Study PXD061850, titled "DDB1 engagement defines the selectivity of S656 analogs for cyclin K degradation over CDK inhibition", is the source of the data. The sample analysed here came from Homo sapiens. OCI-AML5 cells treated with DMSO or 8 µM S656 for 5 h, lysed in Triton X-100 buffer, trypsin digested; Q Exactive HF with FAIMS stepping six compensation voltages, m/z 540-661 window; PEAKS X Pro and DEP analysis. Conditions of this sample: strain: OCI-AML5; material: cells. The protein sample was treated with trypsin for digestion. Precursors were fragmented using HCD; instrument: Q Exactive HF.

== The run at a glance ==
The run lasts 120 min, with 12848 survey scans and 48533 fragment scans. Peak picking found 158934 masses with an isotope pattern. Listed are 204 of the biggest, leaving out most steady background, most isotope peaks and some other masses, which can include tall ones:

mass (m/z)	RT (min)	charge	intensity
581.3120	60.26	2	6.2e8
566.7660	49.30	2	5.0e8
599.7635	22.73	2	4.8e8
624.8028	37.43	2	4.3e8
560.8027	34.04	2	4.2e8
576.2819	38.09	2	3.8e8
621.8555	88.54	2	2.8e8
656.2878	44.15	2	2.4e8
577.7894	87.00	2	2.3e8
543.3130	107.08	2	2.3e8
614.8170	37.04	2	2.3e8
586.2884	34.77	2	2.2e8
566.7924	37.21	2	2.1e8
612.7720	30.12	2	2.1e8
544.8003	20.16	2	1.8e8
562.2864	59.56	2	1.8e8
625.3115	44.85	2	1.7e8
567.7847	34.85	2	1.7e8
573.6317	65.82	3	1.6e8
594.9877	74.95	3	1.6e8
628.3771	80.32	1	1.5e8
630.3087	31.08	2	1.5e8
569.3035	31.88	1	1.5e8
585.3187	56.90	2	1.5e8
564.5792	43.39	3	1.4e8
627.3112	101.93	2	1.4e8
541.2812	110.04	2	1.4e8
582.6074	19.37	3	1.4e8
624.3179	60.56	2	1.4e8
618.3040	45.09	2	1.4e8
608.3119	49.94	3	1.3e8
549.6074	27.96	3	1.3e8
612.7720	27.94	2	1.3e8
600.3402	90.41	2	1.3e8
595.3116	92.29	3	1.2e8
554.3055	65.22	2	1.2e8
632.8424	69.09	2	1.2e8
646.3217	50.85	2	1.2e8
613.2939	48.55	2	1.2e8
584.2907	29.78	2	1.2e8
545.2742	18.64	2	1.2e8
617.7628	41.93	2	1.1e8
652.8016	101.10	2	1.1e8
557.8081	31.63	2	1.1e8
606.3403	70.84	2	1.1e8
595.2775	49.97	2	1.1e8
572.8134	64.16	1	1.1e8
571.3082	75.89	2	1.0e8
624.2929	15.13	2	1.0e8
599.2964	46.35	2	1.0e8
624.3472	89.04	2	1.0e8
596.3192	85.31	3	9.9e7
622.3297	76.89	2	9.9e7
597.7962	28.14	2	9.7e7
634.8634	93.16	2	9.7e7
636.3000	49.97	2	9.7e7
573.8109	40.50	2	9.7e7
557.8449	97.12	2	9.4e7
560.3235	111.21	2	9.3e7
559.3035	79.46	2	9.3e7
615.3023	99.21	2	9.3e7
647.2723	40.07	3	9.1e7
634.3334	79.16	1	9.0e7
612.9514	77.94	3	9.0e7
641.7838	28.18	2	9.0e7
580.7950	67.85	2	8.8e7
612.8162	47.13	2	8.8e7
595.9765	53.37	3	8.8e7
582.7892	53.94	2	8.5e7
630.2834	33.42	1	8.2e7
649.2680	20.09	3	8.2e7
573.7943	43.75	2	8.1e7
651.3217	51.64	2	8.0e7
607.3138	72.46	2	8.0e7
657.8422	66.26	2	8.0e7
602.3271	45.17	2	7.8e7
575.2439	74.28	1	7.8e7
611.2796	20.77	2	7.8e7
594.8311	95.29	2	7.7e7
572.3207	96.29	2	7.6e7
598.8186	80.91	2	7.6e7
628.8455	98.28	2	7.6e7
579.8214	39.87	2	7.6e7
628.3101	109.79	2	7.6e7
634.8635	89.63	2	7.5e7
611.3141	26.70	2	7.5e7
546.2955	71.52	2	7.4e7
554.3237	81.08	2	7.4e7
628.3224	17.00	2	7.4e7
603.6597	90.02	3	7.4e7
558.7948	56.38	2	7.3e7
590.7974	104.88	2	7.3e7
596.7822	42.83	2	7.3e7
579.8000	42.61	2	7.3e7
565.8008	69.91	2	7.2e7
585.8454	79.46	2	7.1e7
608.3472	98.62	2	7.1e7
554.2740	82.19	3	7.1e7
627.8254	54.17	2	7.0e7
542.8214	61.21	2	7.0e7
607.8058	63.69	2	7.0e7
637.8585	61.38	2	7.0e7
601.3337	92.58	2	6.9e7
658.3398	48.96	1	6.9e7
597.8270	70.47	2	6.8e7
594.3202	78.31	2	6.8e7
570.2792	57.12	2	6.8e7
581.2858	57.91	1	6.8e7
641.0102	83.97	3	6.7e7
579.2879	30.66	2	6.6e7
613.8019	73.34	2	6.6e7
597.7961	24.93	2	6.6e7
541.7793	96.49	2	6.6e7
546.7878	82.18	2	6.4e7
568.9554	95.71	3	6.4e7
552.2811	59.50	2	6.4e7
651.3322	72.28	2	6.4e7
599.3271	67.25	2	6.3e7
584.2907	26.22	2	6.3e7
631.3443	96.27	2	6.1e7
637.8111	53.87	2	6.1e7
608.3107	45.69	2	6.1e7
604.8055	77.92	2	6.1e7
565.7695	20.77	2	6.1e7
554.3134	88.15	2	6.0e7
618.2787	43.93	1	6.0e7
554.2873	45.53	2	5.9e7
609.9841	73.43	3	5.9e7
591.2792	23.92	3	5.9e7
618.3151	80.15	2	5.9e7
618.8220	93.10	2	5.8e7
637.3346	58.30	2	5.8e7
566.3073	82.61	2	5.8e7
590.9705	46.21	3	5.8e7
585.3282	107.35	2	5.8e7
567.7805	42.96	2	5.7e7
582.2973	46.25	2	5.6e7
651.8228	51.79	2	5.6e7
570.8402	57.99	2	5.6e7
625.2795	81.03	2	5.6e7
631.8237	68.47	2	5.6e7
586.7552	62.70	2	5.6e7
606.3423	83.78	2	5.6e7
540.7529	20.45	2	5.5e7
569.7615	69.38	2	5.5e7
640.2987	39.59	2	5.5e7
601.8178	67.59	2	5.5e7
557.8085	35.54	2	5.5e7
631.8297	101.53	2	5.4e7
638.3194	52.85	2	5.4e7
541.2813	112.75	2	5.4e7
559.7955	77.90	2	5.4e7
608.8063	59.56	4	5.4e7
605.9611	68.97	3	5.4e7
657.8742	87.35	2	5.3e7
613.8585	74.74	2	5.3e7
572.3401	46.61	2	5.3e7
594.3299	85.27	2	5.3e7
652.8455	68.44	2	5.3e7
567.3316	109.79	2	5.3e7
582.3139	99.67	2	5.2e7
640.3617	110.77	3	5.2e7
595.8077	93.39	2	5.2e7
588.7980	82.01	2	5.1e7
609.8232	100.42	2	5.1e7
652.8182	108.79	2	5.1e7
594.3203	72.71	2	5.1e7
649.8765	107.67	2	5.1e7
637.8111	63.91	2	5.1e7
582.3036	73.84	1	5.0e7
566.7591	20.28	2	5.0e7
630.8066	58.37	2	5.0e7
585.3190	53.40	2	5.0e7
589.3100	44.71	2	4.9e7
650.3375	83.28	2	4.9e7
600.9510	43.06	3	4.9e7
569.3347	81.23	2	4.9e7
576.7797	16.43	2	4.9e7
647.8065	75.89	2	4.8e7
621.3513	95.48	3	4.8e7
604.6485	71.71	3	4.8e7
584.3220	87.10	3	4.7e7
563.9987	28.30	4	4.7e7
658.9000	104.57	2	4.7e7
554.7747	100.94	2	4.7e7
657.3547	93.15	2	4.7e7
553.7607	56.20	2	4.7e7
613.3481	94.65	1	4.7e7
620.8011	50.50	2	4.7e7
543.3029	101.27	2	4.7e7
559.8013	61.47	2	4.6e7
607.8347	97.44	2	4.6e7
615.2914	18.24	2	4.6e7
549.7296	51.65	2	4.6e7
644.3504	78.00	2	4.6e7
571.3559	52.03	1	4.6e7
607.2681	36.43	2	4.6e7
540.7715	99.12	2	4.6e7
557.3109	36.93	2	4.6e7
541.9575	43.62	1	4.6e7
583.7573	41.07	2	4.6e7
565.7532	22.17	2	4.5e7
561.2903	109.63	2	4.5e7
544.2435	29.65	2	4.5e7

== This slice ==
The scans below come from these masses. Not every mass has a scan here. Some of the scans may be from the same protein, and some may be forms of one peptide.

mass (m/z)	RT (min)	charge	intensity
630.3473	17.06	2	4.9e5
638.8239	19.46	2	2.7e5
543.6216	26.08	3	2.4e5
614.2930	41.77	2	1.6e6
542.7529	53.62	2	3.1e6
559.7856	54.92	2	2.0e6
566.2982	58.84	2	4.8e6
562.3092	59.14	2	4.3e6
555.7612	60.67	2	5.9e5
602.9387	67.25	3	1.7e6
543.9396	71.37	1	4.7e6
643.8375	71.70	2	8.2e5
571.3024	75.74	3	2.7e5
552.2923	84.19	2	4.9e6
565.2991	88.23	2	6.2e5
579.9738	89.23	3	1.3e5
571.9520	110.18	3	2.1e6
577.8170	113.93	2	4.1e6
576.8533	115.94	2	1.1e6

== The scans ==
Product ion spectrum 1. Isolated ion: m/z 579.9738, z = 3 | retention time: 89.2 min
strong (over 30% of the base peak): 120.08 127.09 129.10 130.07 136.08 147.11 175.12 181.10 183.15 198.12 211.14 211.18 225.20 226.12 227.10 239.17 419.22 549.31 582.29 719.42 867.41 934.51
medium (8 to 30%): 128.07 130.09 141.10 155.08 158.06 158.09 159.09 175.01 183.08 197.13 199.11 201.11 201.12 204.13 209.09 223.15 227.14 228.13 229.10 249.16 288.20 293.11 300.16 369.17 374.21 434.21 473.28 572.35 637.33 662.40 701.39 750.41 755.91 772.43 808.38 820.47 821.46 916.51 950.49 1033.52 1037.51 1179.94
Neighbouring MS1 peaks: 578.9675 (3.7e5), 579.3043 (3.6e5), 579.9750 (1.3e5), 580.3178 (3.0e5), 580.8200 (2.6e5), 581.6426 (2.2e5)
Ions assigned: 175.12 = y1, 374.21 = y4, 473.28 = y5, 572.35 = y6, 701.39 = y7, 772.43 = y8, 158.06 = b1, 229.10 = b2, 867.41 = b8, 434.21 = b8^2+, 1037.51 = b10, 158.09 = y1-NH3, 130.07 = a1, 201.11 = a2
Call: [Delta:H(2)C(2)]-MAGVRPDNVAEVVAGAR (probable, 90%)

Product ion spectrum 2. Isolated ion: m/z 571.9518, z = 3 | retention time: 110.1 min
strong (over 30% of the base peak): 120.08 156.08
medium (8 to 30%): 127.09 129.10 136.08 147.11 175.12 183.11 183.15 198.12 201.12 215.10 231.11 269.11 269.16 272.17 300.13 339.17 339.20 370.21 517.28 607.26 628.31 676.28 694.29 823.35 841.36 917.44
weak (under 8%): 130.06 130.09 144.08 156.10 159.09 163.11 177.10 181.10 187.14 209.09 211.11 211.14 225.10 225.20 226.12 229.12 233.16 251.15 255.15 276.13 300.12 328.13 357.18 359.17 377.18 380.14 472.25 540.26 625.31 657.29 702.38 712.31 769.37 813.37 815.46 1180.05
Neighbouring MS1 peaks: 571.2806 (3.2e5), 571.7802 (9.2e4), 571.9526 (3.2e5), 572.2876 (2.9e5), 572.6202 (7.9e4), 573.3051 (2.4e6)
Ions assigned: 156.08 = y1, 269.16 = y2, 370.21 = y3, 517.28 = y4, 229.12 = b2, 357.18 = b3, 712.31 = b6, 251.15 = y2-H2O, 628.31 = y5-NH3, 211.11 = b2-H2O, 339.17 = b3-H2O, 607.26 = b5-H2O, 694.29 = b6-H2O, 841.36 = b7-H2O, 201.12 = a2, 183.15 = internal PL-CO, 211.14 = internal PL, 225.10 = internal HS, 269.11 = internal MH, 276.13 = internal QF, 339.20 = internal PLQ, 359.17 = internal QFT-H2O, 377.18 = internal QFT, 120.08 = F immonium
Call: EVQMHSFPLQFTLH (secure, 99%)

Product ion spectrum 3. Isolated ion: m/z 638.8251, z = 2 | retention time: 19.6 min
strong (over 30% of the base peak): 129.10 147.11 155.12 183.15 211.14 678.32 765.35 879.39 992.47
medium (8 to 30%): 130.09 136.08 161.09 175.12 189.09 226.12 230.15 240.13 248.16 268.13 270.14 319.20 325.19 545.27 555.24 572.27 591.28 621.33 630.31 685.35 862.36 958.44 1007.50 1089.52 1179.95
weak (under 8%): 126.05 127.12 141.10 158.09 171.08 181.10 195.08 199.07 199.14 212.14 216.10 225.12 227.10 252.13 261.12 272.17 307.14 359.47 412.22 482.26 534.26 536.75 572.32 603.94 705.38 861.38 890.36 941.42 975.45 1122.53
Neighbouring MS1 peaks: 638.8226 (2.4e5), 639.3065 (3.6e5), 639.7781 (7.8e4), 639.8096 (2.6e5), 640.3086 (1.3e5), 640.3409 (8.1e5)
Ions assigned: 147.11 = y1, 248.16 = y2, 319.20 = y3, 705.38 = y7, 1007.50 = y10, 1122.53 = y11, 155.12 = b1, 270.14 = b2, 572.27 = b5, 685.35 = b6, 958.44 = b9, 129.10 = y1-H2O, 130.09 = y1-NH3, 230.15 = y2-H2O, 252.13 = b2-H2O, 555.24 = b5-NH3, 941.42 = b9-NH3, 127.12 = a1, 630.31 = p-NH3^2+
Call: [Delta:H(2)C(2)]-KDSSQLGTDATK (probable, 90%)

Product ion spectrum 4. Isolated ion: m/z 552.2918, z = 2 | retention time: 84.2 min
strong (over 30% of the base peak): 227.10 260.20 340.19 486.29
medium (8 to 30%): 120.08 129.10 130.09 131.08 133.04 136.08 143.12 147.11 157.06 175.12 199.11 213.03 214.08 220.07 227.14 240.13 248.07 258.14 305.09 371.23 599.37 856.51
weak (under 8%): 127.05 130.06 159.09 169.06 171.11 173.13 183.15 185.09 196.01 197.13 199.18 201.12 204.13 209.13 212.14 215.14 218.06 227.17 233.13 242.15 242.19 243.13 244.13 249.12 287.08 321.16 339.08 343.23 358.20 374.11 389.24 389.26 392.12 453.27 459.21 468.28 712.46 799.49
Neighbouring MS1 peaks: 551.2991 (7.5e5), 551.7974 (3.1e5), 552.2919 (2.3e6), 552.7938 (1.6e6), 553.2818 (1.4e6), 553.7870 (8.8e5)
Ions assigned: 147.11 = y1, 260.20 = y2, 389.24 = y3, 486.29 = y4, 599.37 = y5, 712.46 = y6, 799.49 = y7, 856.51 = y8, 248.07 = b2, 305.09 = b3, 392.12 = b4, 129.10 = y1-H2O, 130.09 = y1-NH3, 242.19 = y2-H2O, 371.23 = y3-H2O, 468.28 = y4-H2O, 287.08 = b3-H2O, 374.11 = b4-H2O, 220.07 = a2, 173.13 = internal SL-CO, 199.11 = internal PE-CO, 199.18 = internal LL-CO, 201.12 = internal SL, 215.14 = internal EL-CO, 218.06 = internal C[Carbamidomethyl]G, 227.10 = internal PE, 227.17 = internal LL, 240.13 = internal GSL-H2O, 243.13 = internal EL, 258.14 = internal GSL, 340.19 = internal LPE, 453.27 = internal LLPE, 133.04 = C(cam) immonium
Call: SC[Carbamidomethyl]GSLLPELK (secure, 99%)

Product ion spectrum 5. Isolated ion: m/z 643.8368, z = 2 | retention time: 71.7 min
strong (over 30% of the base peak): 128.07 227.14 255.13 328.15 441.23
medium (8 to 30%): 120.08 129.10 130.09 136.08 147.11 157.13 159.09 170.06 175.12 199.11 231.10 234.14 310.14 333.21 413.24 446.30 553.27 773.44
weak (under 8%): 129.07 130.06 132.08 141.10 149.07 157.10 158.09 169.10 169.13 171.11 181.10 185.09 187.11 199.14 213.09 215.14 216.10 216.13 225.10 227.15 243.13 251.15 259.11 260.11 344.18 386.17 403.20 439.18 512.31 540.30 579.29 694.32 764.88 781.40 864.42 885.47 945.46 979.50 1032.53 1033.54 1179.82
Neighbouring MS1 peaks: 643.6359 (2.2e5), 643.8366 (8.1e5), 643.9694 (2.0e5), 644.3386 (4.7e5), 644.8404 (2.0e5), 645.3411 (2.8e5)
Ions assigned: 147.11 = y1, 234.14 = y2, 333.21 = y3, 446.30 = y4, 773.44 = y7, 1032.53 = y9, 255.13 = b2, 386.17 = b3, 129.10 = y1-H2O, 130.09 = y1-NH3, 216.13 = y2-H2O, 694.32 = b6-H2O, 227.14 = a2, 169.10 = internal VS-H2O, 171.11 = internal PT-CO, 181.10 = internal PT-H2O, 187.11 = internal VS, 199.11 = internal PT, 213.09 = internal TE-H2O, 215.14 = internal EL-CO, 231.10 = internal TE, 243.13 = internal EL, 260.11 = internal MQ, 310.14 = internal PTE-H2O, 328.15 = internal PTE, 344.18 = internal TEL, 441.23 = internal PTEL, 540.30 = internal PTELV, 1033.54 = y9 iso1
Call: [Delta:H(2)C(2)]-VEMQPTELVSK (probable, 85%) / none of these (outside chance, 15%)

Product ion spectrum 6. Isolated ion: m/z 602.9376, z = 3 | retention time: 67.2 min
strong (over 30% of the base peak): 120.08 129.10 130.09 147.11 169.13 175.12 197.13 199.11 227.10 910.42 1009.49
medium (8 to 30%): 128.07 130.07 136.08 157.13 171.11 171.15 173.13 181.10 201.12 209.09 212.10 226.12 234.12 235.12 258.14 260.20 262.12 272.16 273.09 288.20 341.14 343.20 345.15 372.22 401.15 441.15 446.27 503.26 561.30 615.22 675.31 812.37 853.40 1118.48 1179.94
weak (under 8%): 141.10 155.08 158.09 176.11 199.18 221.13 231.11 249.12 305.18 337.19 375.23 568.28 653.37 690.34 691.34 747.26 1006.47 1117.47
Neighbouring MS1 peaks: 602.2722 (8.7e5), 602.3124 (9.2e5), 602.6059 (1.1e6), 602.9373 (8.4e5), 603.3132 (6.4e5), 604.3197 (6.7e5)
Ions assigned: 147.11 = y1, 561.30 = y5, 690.34 = y6, 129.10 = y1-H2O, 130.09 = y1-NH3, 691.34 = y6 iso1
Call: ADDEVDVDGTVEEDLGK isolated at M+1 (outside chance, 25%) / [Delta:H(2)C(2)]-GDAAVYC[Carbamidomethyl]FHAAAGEWR (outside chance, 5%) / none of these (favoured, 70%)
Different peptides fit this precursor.

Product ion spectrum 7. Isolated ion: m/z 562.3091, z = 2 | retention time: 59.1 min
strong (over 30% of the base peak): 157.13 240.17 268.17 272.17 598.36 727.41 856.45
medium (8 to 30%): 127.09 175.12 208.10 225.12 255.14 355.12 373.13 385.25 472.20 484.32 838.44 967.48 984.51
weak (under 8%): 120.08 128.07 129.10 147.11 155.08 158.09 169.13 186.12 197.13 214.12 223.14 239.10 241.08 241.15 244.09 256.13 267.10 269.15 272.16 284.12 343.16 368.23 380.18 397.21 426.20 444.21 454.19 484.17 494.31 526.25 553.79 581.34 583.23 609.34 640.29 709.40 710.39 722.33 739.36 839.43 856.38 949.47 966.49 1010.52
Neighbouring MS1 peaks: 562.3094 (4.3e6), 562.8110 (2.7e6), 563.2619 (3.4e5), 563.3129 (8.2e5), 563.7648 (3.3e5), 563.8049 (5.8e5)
Ions assigned: 175.12 = y1, 272.17 = y2, 385.25 = y3, 484.32 = y4, 598.36 = y5, 727.41 = y6, 856.45 = y7, 984.51 = y8, 268.17 = b2, 397.21 = b3, 526.25 = b4, 640.29 = b5, 739.36 = b6, 158.09 = y1-NH3, 255.14 = y2-NH3, 368.23 = y3-NH3, 581.34 = y5-NH3, 709.40 = y6-H2O, 710.39 = y6-NH3, 838.44 = y7-H2O, 966.49 = y8-H2O, 967.48 = y8-NH3, 380.18 = b3-NH3, 722.33 = b6-NH3, 240.17 = a2, 553.79 = p-NH3^2+, 186.12 = internal NV-CO, 214.12 = internal NV, 244.09 = internal EN, 343.16 = internal ENV, 355.12 = internal EEN-H2O, 373.13 = internal EEN, 472.20 = internal EENV
Call: [Delta:H(2)C(2)]-IQEENVIPR (probable, 85%) / none of these (outside chance, 15%)

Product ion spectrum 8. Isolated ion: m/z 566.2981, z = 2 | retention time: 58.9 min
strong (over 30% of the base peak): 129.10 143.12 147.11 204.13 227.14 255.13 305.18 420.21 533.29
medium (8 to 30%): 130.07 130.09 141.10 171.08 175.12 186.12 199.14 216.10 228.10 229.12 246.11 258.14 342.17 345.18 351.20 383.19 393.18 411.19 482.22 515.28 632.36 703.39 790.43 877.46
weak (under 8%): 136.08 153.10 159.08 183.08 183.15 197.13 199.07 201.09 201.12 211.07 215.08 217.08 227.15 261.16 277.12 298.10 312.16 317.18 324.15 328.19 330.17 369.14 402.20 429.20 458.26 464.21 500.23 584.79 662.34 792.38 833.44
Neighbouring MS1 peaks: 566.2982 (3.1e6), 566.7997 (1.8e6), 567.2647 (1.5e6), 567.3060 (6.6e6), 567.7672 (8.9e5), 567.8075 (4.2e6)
Ions assigned: 147.11 = y1, 204.13 = y2, 305.18 = y3, 420.21 = y4, 533.29 = y5, 632.36 = y6, 703.39 = y7, 790.43 = y8, 877.46 = y9, 255.13 = b2, 342.17 = b3, 429.20 = b4, 500.23 = b5, 129.10 = y1-H2O, 130.09 = y1-NH3, 186.12 = y2-H2O, 402.20 = y4-H2O, 515.28 = y5-H2O, 258.14 = y5-H2O^2+, 324.15 = b3-H2O, 411.19 = b4-H2O, 482.22 = b5-H2O, 227.14 = a2, 159.08 = internal SA, 199.07 = internal DT-H2O, 201.12 = internal LD-CO, 217.08 = internal DT, 228.10 = internal SSA-H2O, 229.12 = internal LD, 246.11 = internal SSA, 312.16 = internal LDT-H2O, 328.19 = internal VLD, 330.17 = internal LDT, 345.18 = internal SSAV
Call: [Delta:H(2)C(2)]-LDSSAVLDTGK (probable, 90%)

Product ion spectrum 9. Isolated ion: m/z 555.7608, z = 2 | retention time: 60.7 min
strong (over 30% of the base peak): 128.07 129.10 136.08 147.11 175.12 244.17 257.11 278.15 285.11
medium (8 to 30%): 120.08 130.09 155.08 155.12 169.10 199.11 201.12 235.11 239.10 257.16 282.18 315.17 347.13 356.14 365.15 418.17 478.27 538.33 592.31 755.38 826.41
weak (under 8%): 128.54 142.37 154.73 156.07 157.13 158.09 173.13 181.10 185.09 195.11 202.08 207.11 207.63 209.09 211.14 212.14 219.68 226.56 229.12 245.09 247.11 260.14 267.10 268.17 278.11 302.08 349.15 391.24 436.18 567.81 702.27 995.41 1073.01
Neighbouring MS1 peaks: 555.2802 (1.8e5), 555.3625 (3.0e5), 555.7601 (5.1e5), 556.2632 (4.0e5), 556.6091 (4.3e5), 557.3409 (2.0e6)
Ions assigned: 147.11 = y1, 278.15 = y2, 391.24 = y3, 478.27 = y4, 592.31 = y5, 755.38 = y6, 826.41 = y7, 156.07 = b1, 285.11 = b2, 356.14 = b3, 129.10 = y1-H2O, 130.09 = y1-NH3, 260.14 = y2-H2O, 267.10 = b2-H2O, 702.27 = b6-H2O, 128.07 = a1, 257.11 = a2, 173.13 = internal SL-CO, 201.12 = internal SL, 202.08 = internal NS, 207.11 = internal AY-CO, 235.11 = internal AY, 278.11 = internal YN, 315.17 = internal NSL, 347.13 = internal YNS-H2O, 349.15 = internal AYN, 365.15 = internal YNS, 436.18 = internal AYNS, 136.08 = Y immonium
Call: [Delta:H(2)C(2)]-EEAYNSLMK (probable, 90%)

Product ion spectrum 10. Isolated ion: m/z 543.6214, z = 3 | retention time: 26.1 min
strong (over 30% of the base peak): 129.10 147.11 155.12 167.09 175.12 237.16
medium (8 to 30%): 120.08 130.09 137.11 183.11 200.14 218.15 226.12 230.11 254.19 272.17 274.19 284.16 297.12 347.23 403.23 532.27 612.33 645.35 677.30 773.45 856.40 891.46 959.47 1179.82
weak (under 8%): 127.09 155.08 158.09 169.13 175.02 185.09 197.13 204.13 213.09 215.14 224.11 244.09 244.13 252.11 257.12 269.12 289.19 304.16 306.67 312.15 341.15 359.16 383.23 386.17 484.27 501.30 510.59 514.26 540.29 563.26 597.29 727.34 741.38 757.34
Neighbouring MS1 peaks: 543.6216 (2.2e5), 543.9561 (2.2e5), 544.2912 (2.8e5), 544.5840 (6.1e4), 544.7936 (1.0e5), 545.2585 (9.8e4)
Ions assigned: 147.11 = y1, 218.15 = y2, 289.19 = y3, 403.23 = y5, 532.27 = y6, 645.35 = y7, 773.45 = y8, 254.19 = b2, 383.23 = b3, 484.27 = b4, 612.33 = b5, 306.67 = b5^2+, 741.38 = b6, 856.40 = b7, 129.10 = y1-H2O, 130.09 = y1-NH3, 200.14 = y2-H2O, 514.26 = y6-H2O, 237.16 = b2-NH3, 183.11 = b3-H2O^2+, 540.29 = b9-H2O^2+, 244.09 = internal EGG, 257.12 = internal GGAA, 341.15 = internal ETQ-H2O, 359.16 = internal ETQ
Call: [Delta:H(2)C(2)]-VKETQEDKLEGGAAK (probable, 90%)

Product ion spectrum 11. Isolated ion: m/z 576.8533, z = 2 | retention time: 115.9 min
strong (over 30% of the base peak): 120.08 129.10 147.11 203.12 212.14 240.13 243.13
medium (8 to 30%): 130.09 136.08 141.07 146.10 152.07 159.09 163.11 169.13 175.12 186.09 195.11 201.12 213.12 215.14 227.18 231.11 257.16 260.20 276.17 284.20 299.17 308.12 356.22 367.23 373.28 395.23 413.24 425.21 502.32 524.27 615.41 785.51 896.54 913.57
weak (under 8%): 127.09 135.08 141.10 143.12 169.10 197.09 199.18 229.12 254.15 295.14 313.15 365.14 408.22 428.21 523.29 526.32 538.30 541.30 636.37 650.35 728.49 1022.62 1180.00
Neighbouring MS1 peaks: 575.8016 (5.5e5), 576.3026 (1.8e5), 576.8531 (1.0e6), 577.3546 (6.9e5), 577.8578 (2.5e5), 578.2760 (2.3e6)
Ions assigned: 147.11 = y1, 260.20 = y2, 373.28 = y3, 502.32 = y4, 615.41 = y5, 728.49 = y6, 785.51 = y7, 913.57 = y8, 141.07 = b1, 240.13 = b2, 425.21 = b4, 538.30 = b5, 129.10 = y1-H2O, 130.09 = y1-NH3, 896.54 = y8-NH3, 212.14 = a2, 284.20 = internal GII, 299.17 = internal QGI, 356.22 = internal IIE, 413.24 = internal GIIE
Call: [Delta:H(2)C(2)]-NVQGIIEILK (probable, 90%)

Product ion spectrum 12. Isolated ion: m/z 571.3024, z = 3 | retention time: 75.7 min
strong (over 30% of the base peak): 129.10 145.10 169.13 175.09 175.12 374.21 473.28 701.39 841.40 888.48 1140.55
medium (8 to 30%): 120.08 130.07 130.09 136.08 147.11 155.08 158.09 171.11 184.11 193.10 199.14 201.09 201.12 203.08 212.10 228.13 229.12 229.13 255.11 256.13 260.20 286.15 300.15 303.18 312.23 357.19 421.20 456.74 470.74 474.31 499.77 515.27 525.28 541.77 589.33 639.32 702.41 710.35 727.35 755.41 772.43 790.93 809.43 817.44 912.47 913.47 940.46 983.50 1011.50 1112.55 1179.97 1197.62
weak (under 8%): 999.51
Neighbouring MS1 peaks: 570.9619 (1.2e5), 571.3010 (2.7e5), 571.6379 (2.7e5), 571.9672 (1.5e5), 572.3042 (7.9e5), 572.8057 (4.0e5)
Against scan 1, the neutral mass is about 26.01 Da lighter. Recurring here: that scan's y1, y4, y5, y7 and y8. Moved by the same mass, divided by the ion's charge: scan 1's b2 to 203.08, b8 to 841.40, b8^2+ to 421.20, b10 to 1011.50.
Ions assigned: 175.12 = y1, 303.18 = y3, 374.21 = y4, 473.28 = y5, 701.39 = y7, 772.43 = y8, 1197.62 = y12, 755.41 = y15^2+, 790.93 = y16^2+, 203.08 = b2, 515.27 = b5, 727.35 = b7, 841.40 = b8, 421.20 = b8^2+, 940.46 = b9, 470.74 = b9^2+, 1011.50 = b10, 1140.55 = b11, 158.09 = y1-NH3, 229.13 = y2-NH3, 286.15 = y3-NH3, 357.19 = y4-NH3, 175.09 = a2, 912.47 = a9, 983.50 = a10, 1112.55 = a11, 171.11 = internal VA, 199.14 = internal VV, 201.09 = internal AE, 201.12 = internal EV-CO, 228.13 = internal AGV, 229.12 = internal EV, 300.15 = internal VAE
Call: MAGVRPDNVAEVVAGAR (secure, 99%)

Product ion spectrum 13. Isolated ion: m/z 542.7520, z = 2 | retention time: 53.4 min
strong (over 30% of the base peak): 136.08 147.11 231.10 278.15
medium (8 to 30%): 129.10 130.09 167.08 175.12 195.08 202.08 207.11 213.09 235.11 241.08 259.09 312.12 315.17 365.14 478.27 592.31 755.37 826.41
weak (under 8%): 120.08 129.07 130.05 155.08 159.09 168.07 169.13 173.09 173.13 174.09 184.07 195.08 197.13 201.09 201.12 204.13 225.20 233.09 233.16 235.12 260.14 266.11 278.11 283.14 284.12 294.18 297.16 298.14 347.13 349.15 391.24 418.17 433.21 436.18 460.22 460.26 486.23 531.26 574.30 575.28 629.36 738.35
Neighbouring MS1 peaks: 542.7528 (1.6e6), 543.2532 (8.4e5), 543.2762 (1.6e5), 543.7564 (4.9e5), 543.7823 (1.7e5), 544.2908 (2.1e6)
Against scan 9, this peptide measures about 26.02 Da lighter. Shared peaks include scan 9's y1, y2, y3, y4, y5, y6 and y7. Moved by the same mass: scan 9's b2 to 259.09.
Ions assigned: 147.11 = y1, 278.15 = y2, 391.24 = y3, 478.27 = y4, 592.31 = y5, 755.37 = y6, 826.41 = y7, 259.09 = b2, 129.10 = y1-H2O, 130.09 = y1-NH3, 260.14 = y2-H2O, 460.26 = y4-H2O, 574.30 = y5-H2O, 575.28 = y5-NH3, 738.35 = y6-NH3, 241.08 = b2-H2O, 312.12 = b3-H2O, 231.10 = a2, 173.09 = internal EA-CO, 173.13 = internal SL-CO, 174.09 = internal NS-CO, 184.07 = internal NS-H2O, 201.09 = internal EA, 201.12 = internal SL, 202.08 = internal NS, 207.11 = internal AY-CO, 235.11 = internal AY, 278.11 = internal YN, 297.16 = internal NSL-H2O, 315.17 = internal NSL, 347.13 = internal YNS-H2O, 349.15 = internal AYN, 365.14 = internal YNS, 436.18 = internal AYNS, 136.08 = Y immonium
Call: EEAYNSLMK (secure, 99%)

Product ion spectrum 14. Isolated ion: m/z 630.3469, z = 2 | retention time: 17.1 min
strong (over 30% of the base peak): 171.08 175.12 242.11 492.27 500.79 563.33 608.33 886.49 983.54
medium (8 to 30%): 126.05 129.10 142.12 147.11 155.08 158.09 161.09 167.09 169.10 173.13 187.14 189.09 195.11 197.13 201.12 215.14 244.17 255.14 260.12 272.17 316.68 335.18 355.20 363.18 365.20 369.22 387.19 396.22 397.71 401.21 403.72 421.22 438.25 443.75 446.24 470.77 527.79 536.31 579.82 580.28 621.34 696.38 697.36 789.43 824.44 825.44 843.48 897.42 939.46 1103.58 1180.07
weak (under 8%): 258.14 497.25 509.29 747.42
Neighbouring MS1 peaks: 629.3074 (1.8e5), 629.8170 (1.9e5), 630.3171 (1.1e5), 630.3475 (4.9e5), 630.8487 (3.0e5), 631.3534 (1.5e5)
Ions assigned: 175.12 = y1, 272.17 = y2, 369.22 = y3, 563.33 = y5, 500.79 = y9^2+, 536.31 = y10^2+, 579.82 = y11^2+, 189.09 = b2, 260.12 = b3, 697.36 = b7, 397.71 = b8^2+, 446.24 = b9^2+, 158.09 = y1-NH3, 255.14 = y2-NH3, 789.43 = y7-NH3, 886.49 = y8-NH3, 443.75 = y8-NH3^2+, 983.54 = y9-NH3, 492.27 = y9-NH3^2+, 527.79 = y10-NH3^2+, 171.08 = b2-H2O, 242.11 = b3-H2O, 161.09 = a2, 621.34 = p-H2O^2+, 169.10 = internal AP, 195.11 = internal PP, 438.25 = internal PPSR
Call: TSAPPSRPPPPR (secure, 99%)

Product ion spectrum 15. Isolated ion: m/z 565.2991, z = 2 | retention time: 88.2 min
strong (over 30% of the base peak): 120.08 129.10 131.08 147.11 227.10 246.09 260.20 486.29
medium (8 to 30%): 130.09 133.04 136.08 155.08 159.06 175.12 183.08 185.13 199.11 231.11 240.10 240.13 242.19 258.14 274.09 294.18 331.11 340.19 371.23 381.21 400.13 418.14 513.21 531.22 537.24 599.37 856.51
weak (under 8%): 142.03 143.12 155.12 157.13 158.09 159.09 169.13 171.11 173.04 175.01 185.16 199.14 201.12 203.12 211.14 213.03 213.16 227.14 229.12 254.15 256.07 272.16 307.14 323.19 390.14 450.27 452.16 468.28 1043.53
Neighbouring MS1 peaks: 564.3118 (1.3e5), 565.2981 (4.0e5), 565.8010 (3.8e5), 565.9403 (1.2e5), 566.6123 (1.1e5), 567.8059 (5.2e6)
Compared with scan 4, this peptide measures about 26.01 Da heavier. Shared peaks include scan 4's y1, y2, y4, y5 and y8. Shifted by that mass: that scan's b2 to 274.09, b3 to 331.11, b4 to 418.14.
Ions assigned: 147.11 = y1, 260.20 = y2, 486.29 = y4, 599.37 = y5, 856.51 = y8, 274.09 = b2, 331.11 = b3, 418.14 = b4, 531.22 = b5, 129.10 = y1-H2O, 130.09 = y1-NH3, 242.19 = y2-H2O, 371.23 = y3-H2O, 468.28 = y4-H2O, 256.07 = b2-H2O, 400.13 = b4-H2O, 513.21 = b5-H2O, 246.09 = a2, 390.14 = a4, 199.11 = internal PE-CO, 201.12 = internal SL, 211.14 = internal LP, 227.10 = internal PE, 240.13 = internal GSL-H2O, 258.14 = internal GSL, 340.19 = internal LPE, 133.04 = C(cam) immonium
Call: [Delta:H(2)C(2)]-SC[Carbamidomethyl]GSLLPELK (probable, 90%)

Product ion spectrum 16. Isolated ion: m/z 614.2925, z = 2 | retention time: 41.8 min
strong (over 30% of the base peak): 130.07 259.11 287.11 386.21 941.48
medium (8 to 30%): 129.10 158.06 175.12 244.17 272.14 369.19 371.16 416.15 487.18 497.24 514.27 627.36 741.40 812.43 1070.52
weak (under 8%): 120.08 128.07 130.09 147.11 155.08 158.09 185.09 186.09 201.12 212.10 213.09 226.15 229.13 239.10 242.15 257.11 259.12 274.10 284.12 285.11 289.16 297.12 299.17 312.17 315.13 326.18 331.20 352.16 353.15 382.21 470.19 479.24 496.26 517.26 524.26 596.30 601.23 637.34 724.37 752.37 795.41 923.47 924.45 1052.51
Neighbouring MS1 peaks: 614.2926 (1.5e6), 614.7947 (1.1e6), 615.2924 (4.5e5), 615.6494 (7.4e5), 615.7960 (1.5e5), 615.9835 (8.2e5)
Ions assigned: 175.12 = y1, 289.16 = y2, 386.21 = y3, 514.27 = y4, 627.36 = y5, 741.40 = y6, 812.43 = y7, 941.48 = y8, 1070.52 = y9, 158.06 = b1, 287.11 = b2, 416.15 = b3, 487.18 = b4, 601.23 = b5, 158.09 = y1-NH3, 272.14 = y2-NH3, 369.19 = y3-NH3, 496.26 = y4-H2O, 497.24 = y4-NH3, 724.37 = y6-NH3, 795.41 = y7-NH3, 923.47 = y8-H2O, 924.45 = y8-NH3, 1052.51 = y9-H2O, 130.07 = a1, 259.11 = a2, 186.09 = internal AN, 212.10 = internal PN, 242.15 = internal IQ, 297.12 = internal EAN-H2O, 299.17 = internal ANI, 315.13 = internal EAN
Call: [Delta:H(2)C(2)]-MEEANIQPNR (probable, 90%)

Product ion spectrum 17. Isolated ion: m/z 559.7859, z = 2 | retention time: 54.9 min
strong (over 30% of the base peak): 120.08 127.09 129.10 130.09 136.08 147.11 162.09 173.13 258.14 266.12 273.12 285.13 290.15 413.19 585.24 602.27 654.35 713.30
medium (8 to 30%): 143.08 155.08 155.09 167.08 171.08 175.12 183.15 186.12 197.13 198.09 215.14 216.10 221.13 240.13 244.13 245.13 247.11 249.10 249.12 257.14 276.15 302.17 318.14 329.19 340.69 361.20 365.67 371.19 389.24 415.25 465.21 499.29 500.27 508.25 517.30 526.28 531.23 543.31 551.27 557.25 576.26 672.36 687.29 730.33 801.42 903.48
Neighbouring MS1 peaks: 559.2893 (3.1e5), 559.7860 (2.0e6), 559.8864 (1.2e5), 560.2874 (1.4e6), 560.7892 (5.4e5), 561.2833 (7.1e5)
Ions assigned: 147.11 = y1, 276.15 = y2, 389.24 = y3, 517.30 = y4, 654.35 = y5, 801.42 = y6, 155.08 = b1, 318.14 = b2, 465.21 = b3, 602.27 = b4, 730.33 = b5, 365.67 = b5^2+, 129.10 = y1-H2O, 130.09 = y1-NH3, 258.14 = y2-H2O, 499.29 = y4-H2O, 500.27 = y4-NH3, 585.24 = b4-NH3, 713.30 = b5-NH3, 127.09 = a1, 290.15 = a2, 551.27 = p-NH3^2+, 257.14 = internal FH-CO, 266.12 = internal HQ, 285.13 = internal FH, 371.19 = internal QLE, 413.19 = internal FHQ, 508.25 = internal HQLE, 576.26 = internal YFHQ, 120.08 = F immonium, 136.08 = Y immonium
Call: [Delta:H(2)C(2)]-QYFHQLEK (probable, 90%)

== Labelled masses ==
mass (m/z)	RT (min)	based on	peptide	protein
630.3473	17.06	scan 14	TSAPPSRPPPPR	BIN2
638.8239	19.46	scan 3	[Delta:H(2)C(2)]-KDSSQLGTDATK	EPB41L2
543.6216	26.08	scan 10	[Delta:H(2)C(2)]-VKETQEDKLEGGAAK	EPB41L2
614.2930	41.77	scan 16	[Delta:H(2)C(2)]-MEEANIQPNR	LRPPRC
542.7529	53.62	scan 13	EEAYNSLMK	LRPPRC
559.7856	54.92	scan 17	[Delta:H(2)C(2)]-QYFHQLEK	LRPPRC
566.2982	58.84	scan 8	[Delta:H(2)C(2)]-LDSSAVLDTGK	LRPPRC
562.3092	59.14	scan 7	[Delta:H(2)C(2)]-IQEENVIPR	LRPPRC
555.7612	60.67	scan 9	[Delta:H(2)C(2)]-EEAYNSLMK	LRPPRC
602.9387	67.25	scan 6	ADDEVDVDGTVEEDLGK isolated at M+1 (only a guess)	-
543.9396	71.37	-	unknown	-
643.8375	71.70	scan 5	[Delta:H(2)C(2)]-VEMQPTELVSK	EPB41L2
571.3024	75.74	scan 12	MAGVRPDNVAEVVAGAR	KBTBD11
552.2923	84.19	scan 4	SC[Carbamidomethyl]GSLLPELK	LRPPRC
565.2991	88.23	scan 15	[Delta:H(2)C(2)]-SC[Carbamidomethyl]GSLLPELK	LRPPRC
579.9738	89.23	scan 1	[Delta:H(2)C(2)]-MAGVRPDNVAEVVAGAR	KBTBD11
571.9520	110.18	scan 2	EVQMHSFPLQFTLH	LRPPRC
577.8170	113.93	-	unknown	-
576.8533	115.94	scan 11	[Delta:H(2)C(2)]-NVQGIIEILK	LRPPRC

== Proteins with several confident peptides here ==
- Scans 2, 4, 7, 8, 9, 11, 13, 15, 16 and 17: 8 peptides of Leucine-rich PPR motif-containing protein, mitochondrial (LRPPRC, P42704). These scans cover residues 129-138, 188-197, 399-412, 454-463, 606-613, 740-750, 981-989 and 1318-1326 of its 1394 residues.
- Scans 3, 5 and 10: 3 peptides of Band 4.1-like protein 2 (EPB41L2, O43491). These scans cover residues 13-24, 161-171 and 177-191 of its 1005 residues.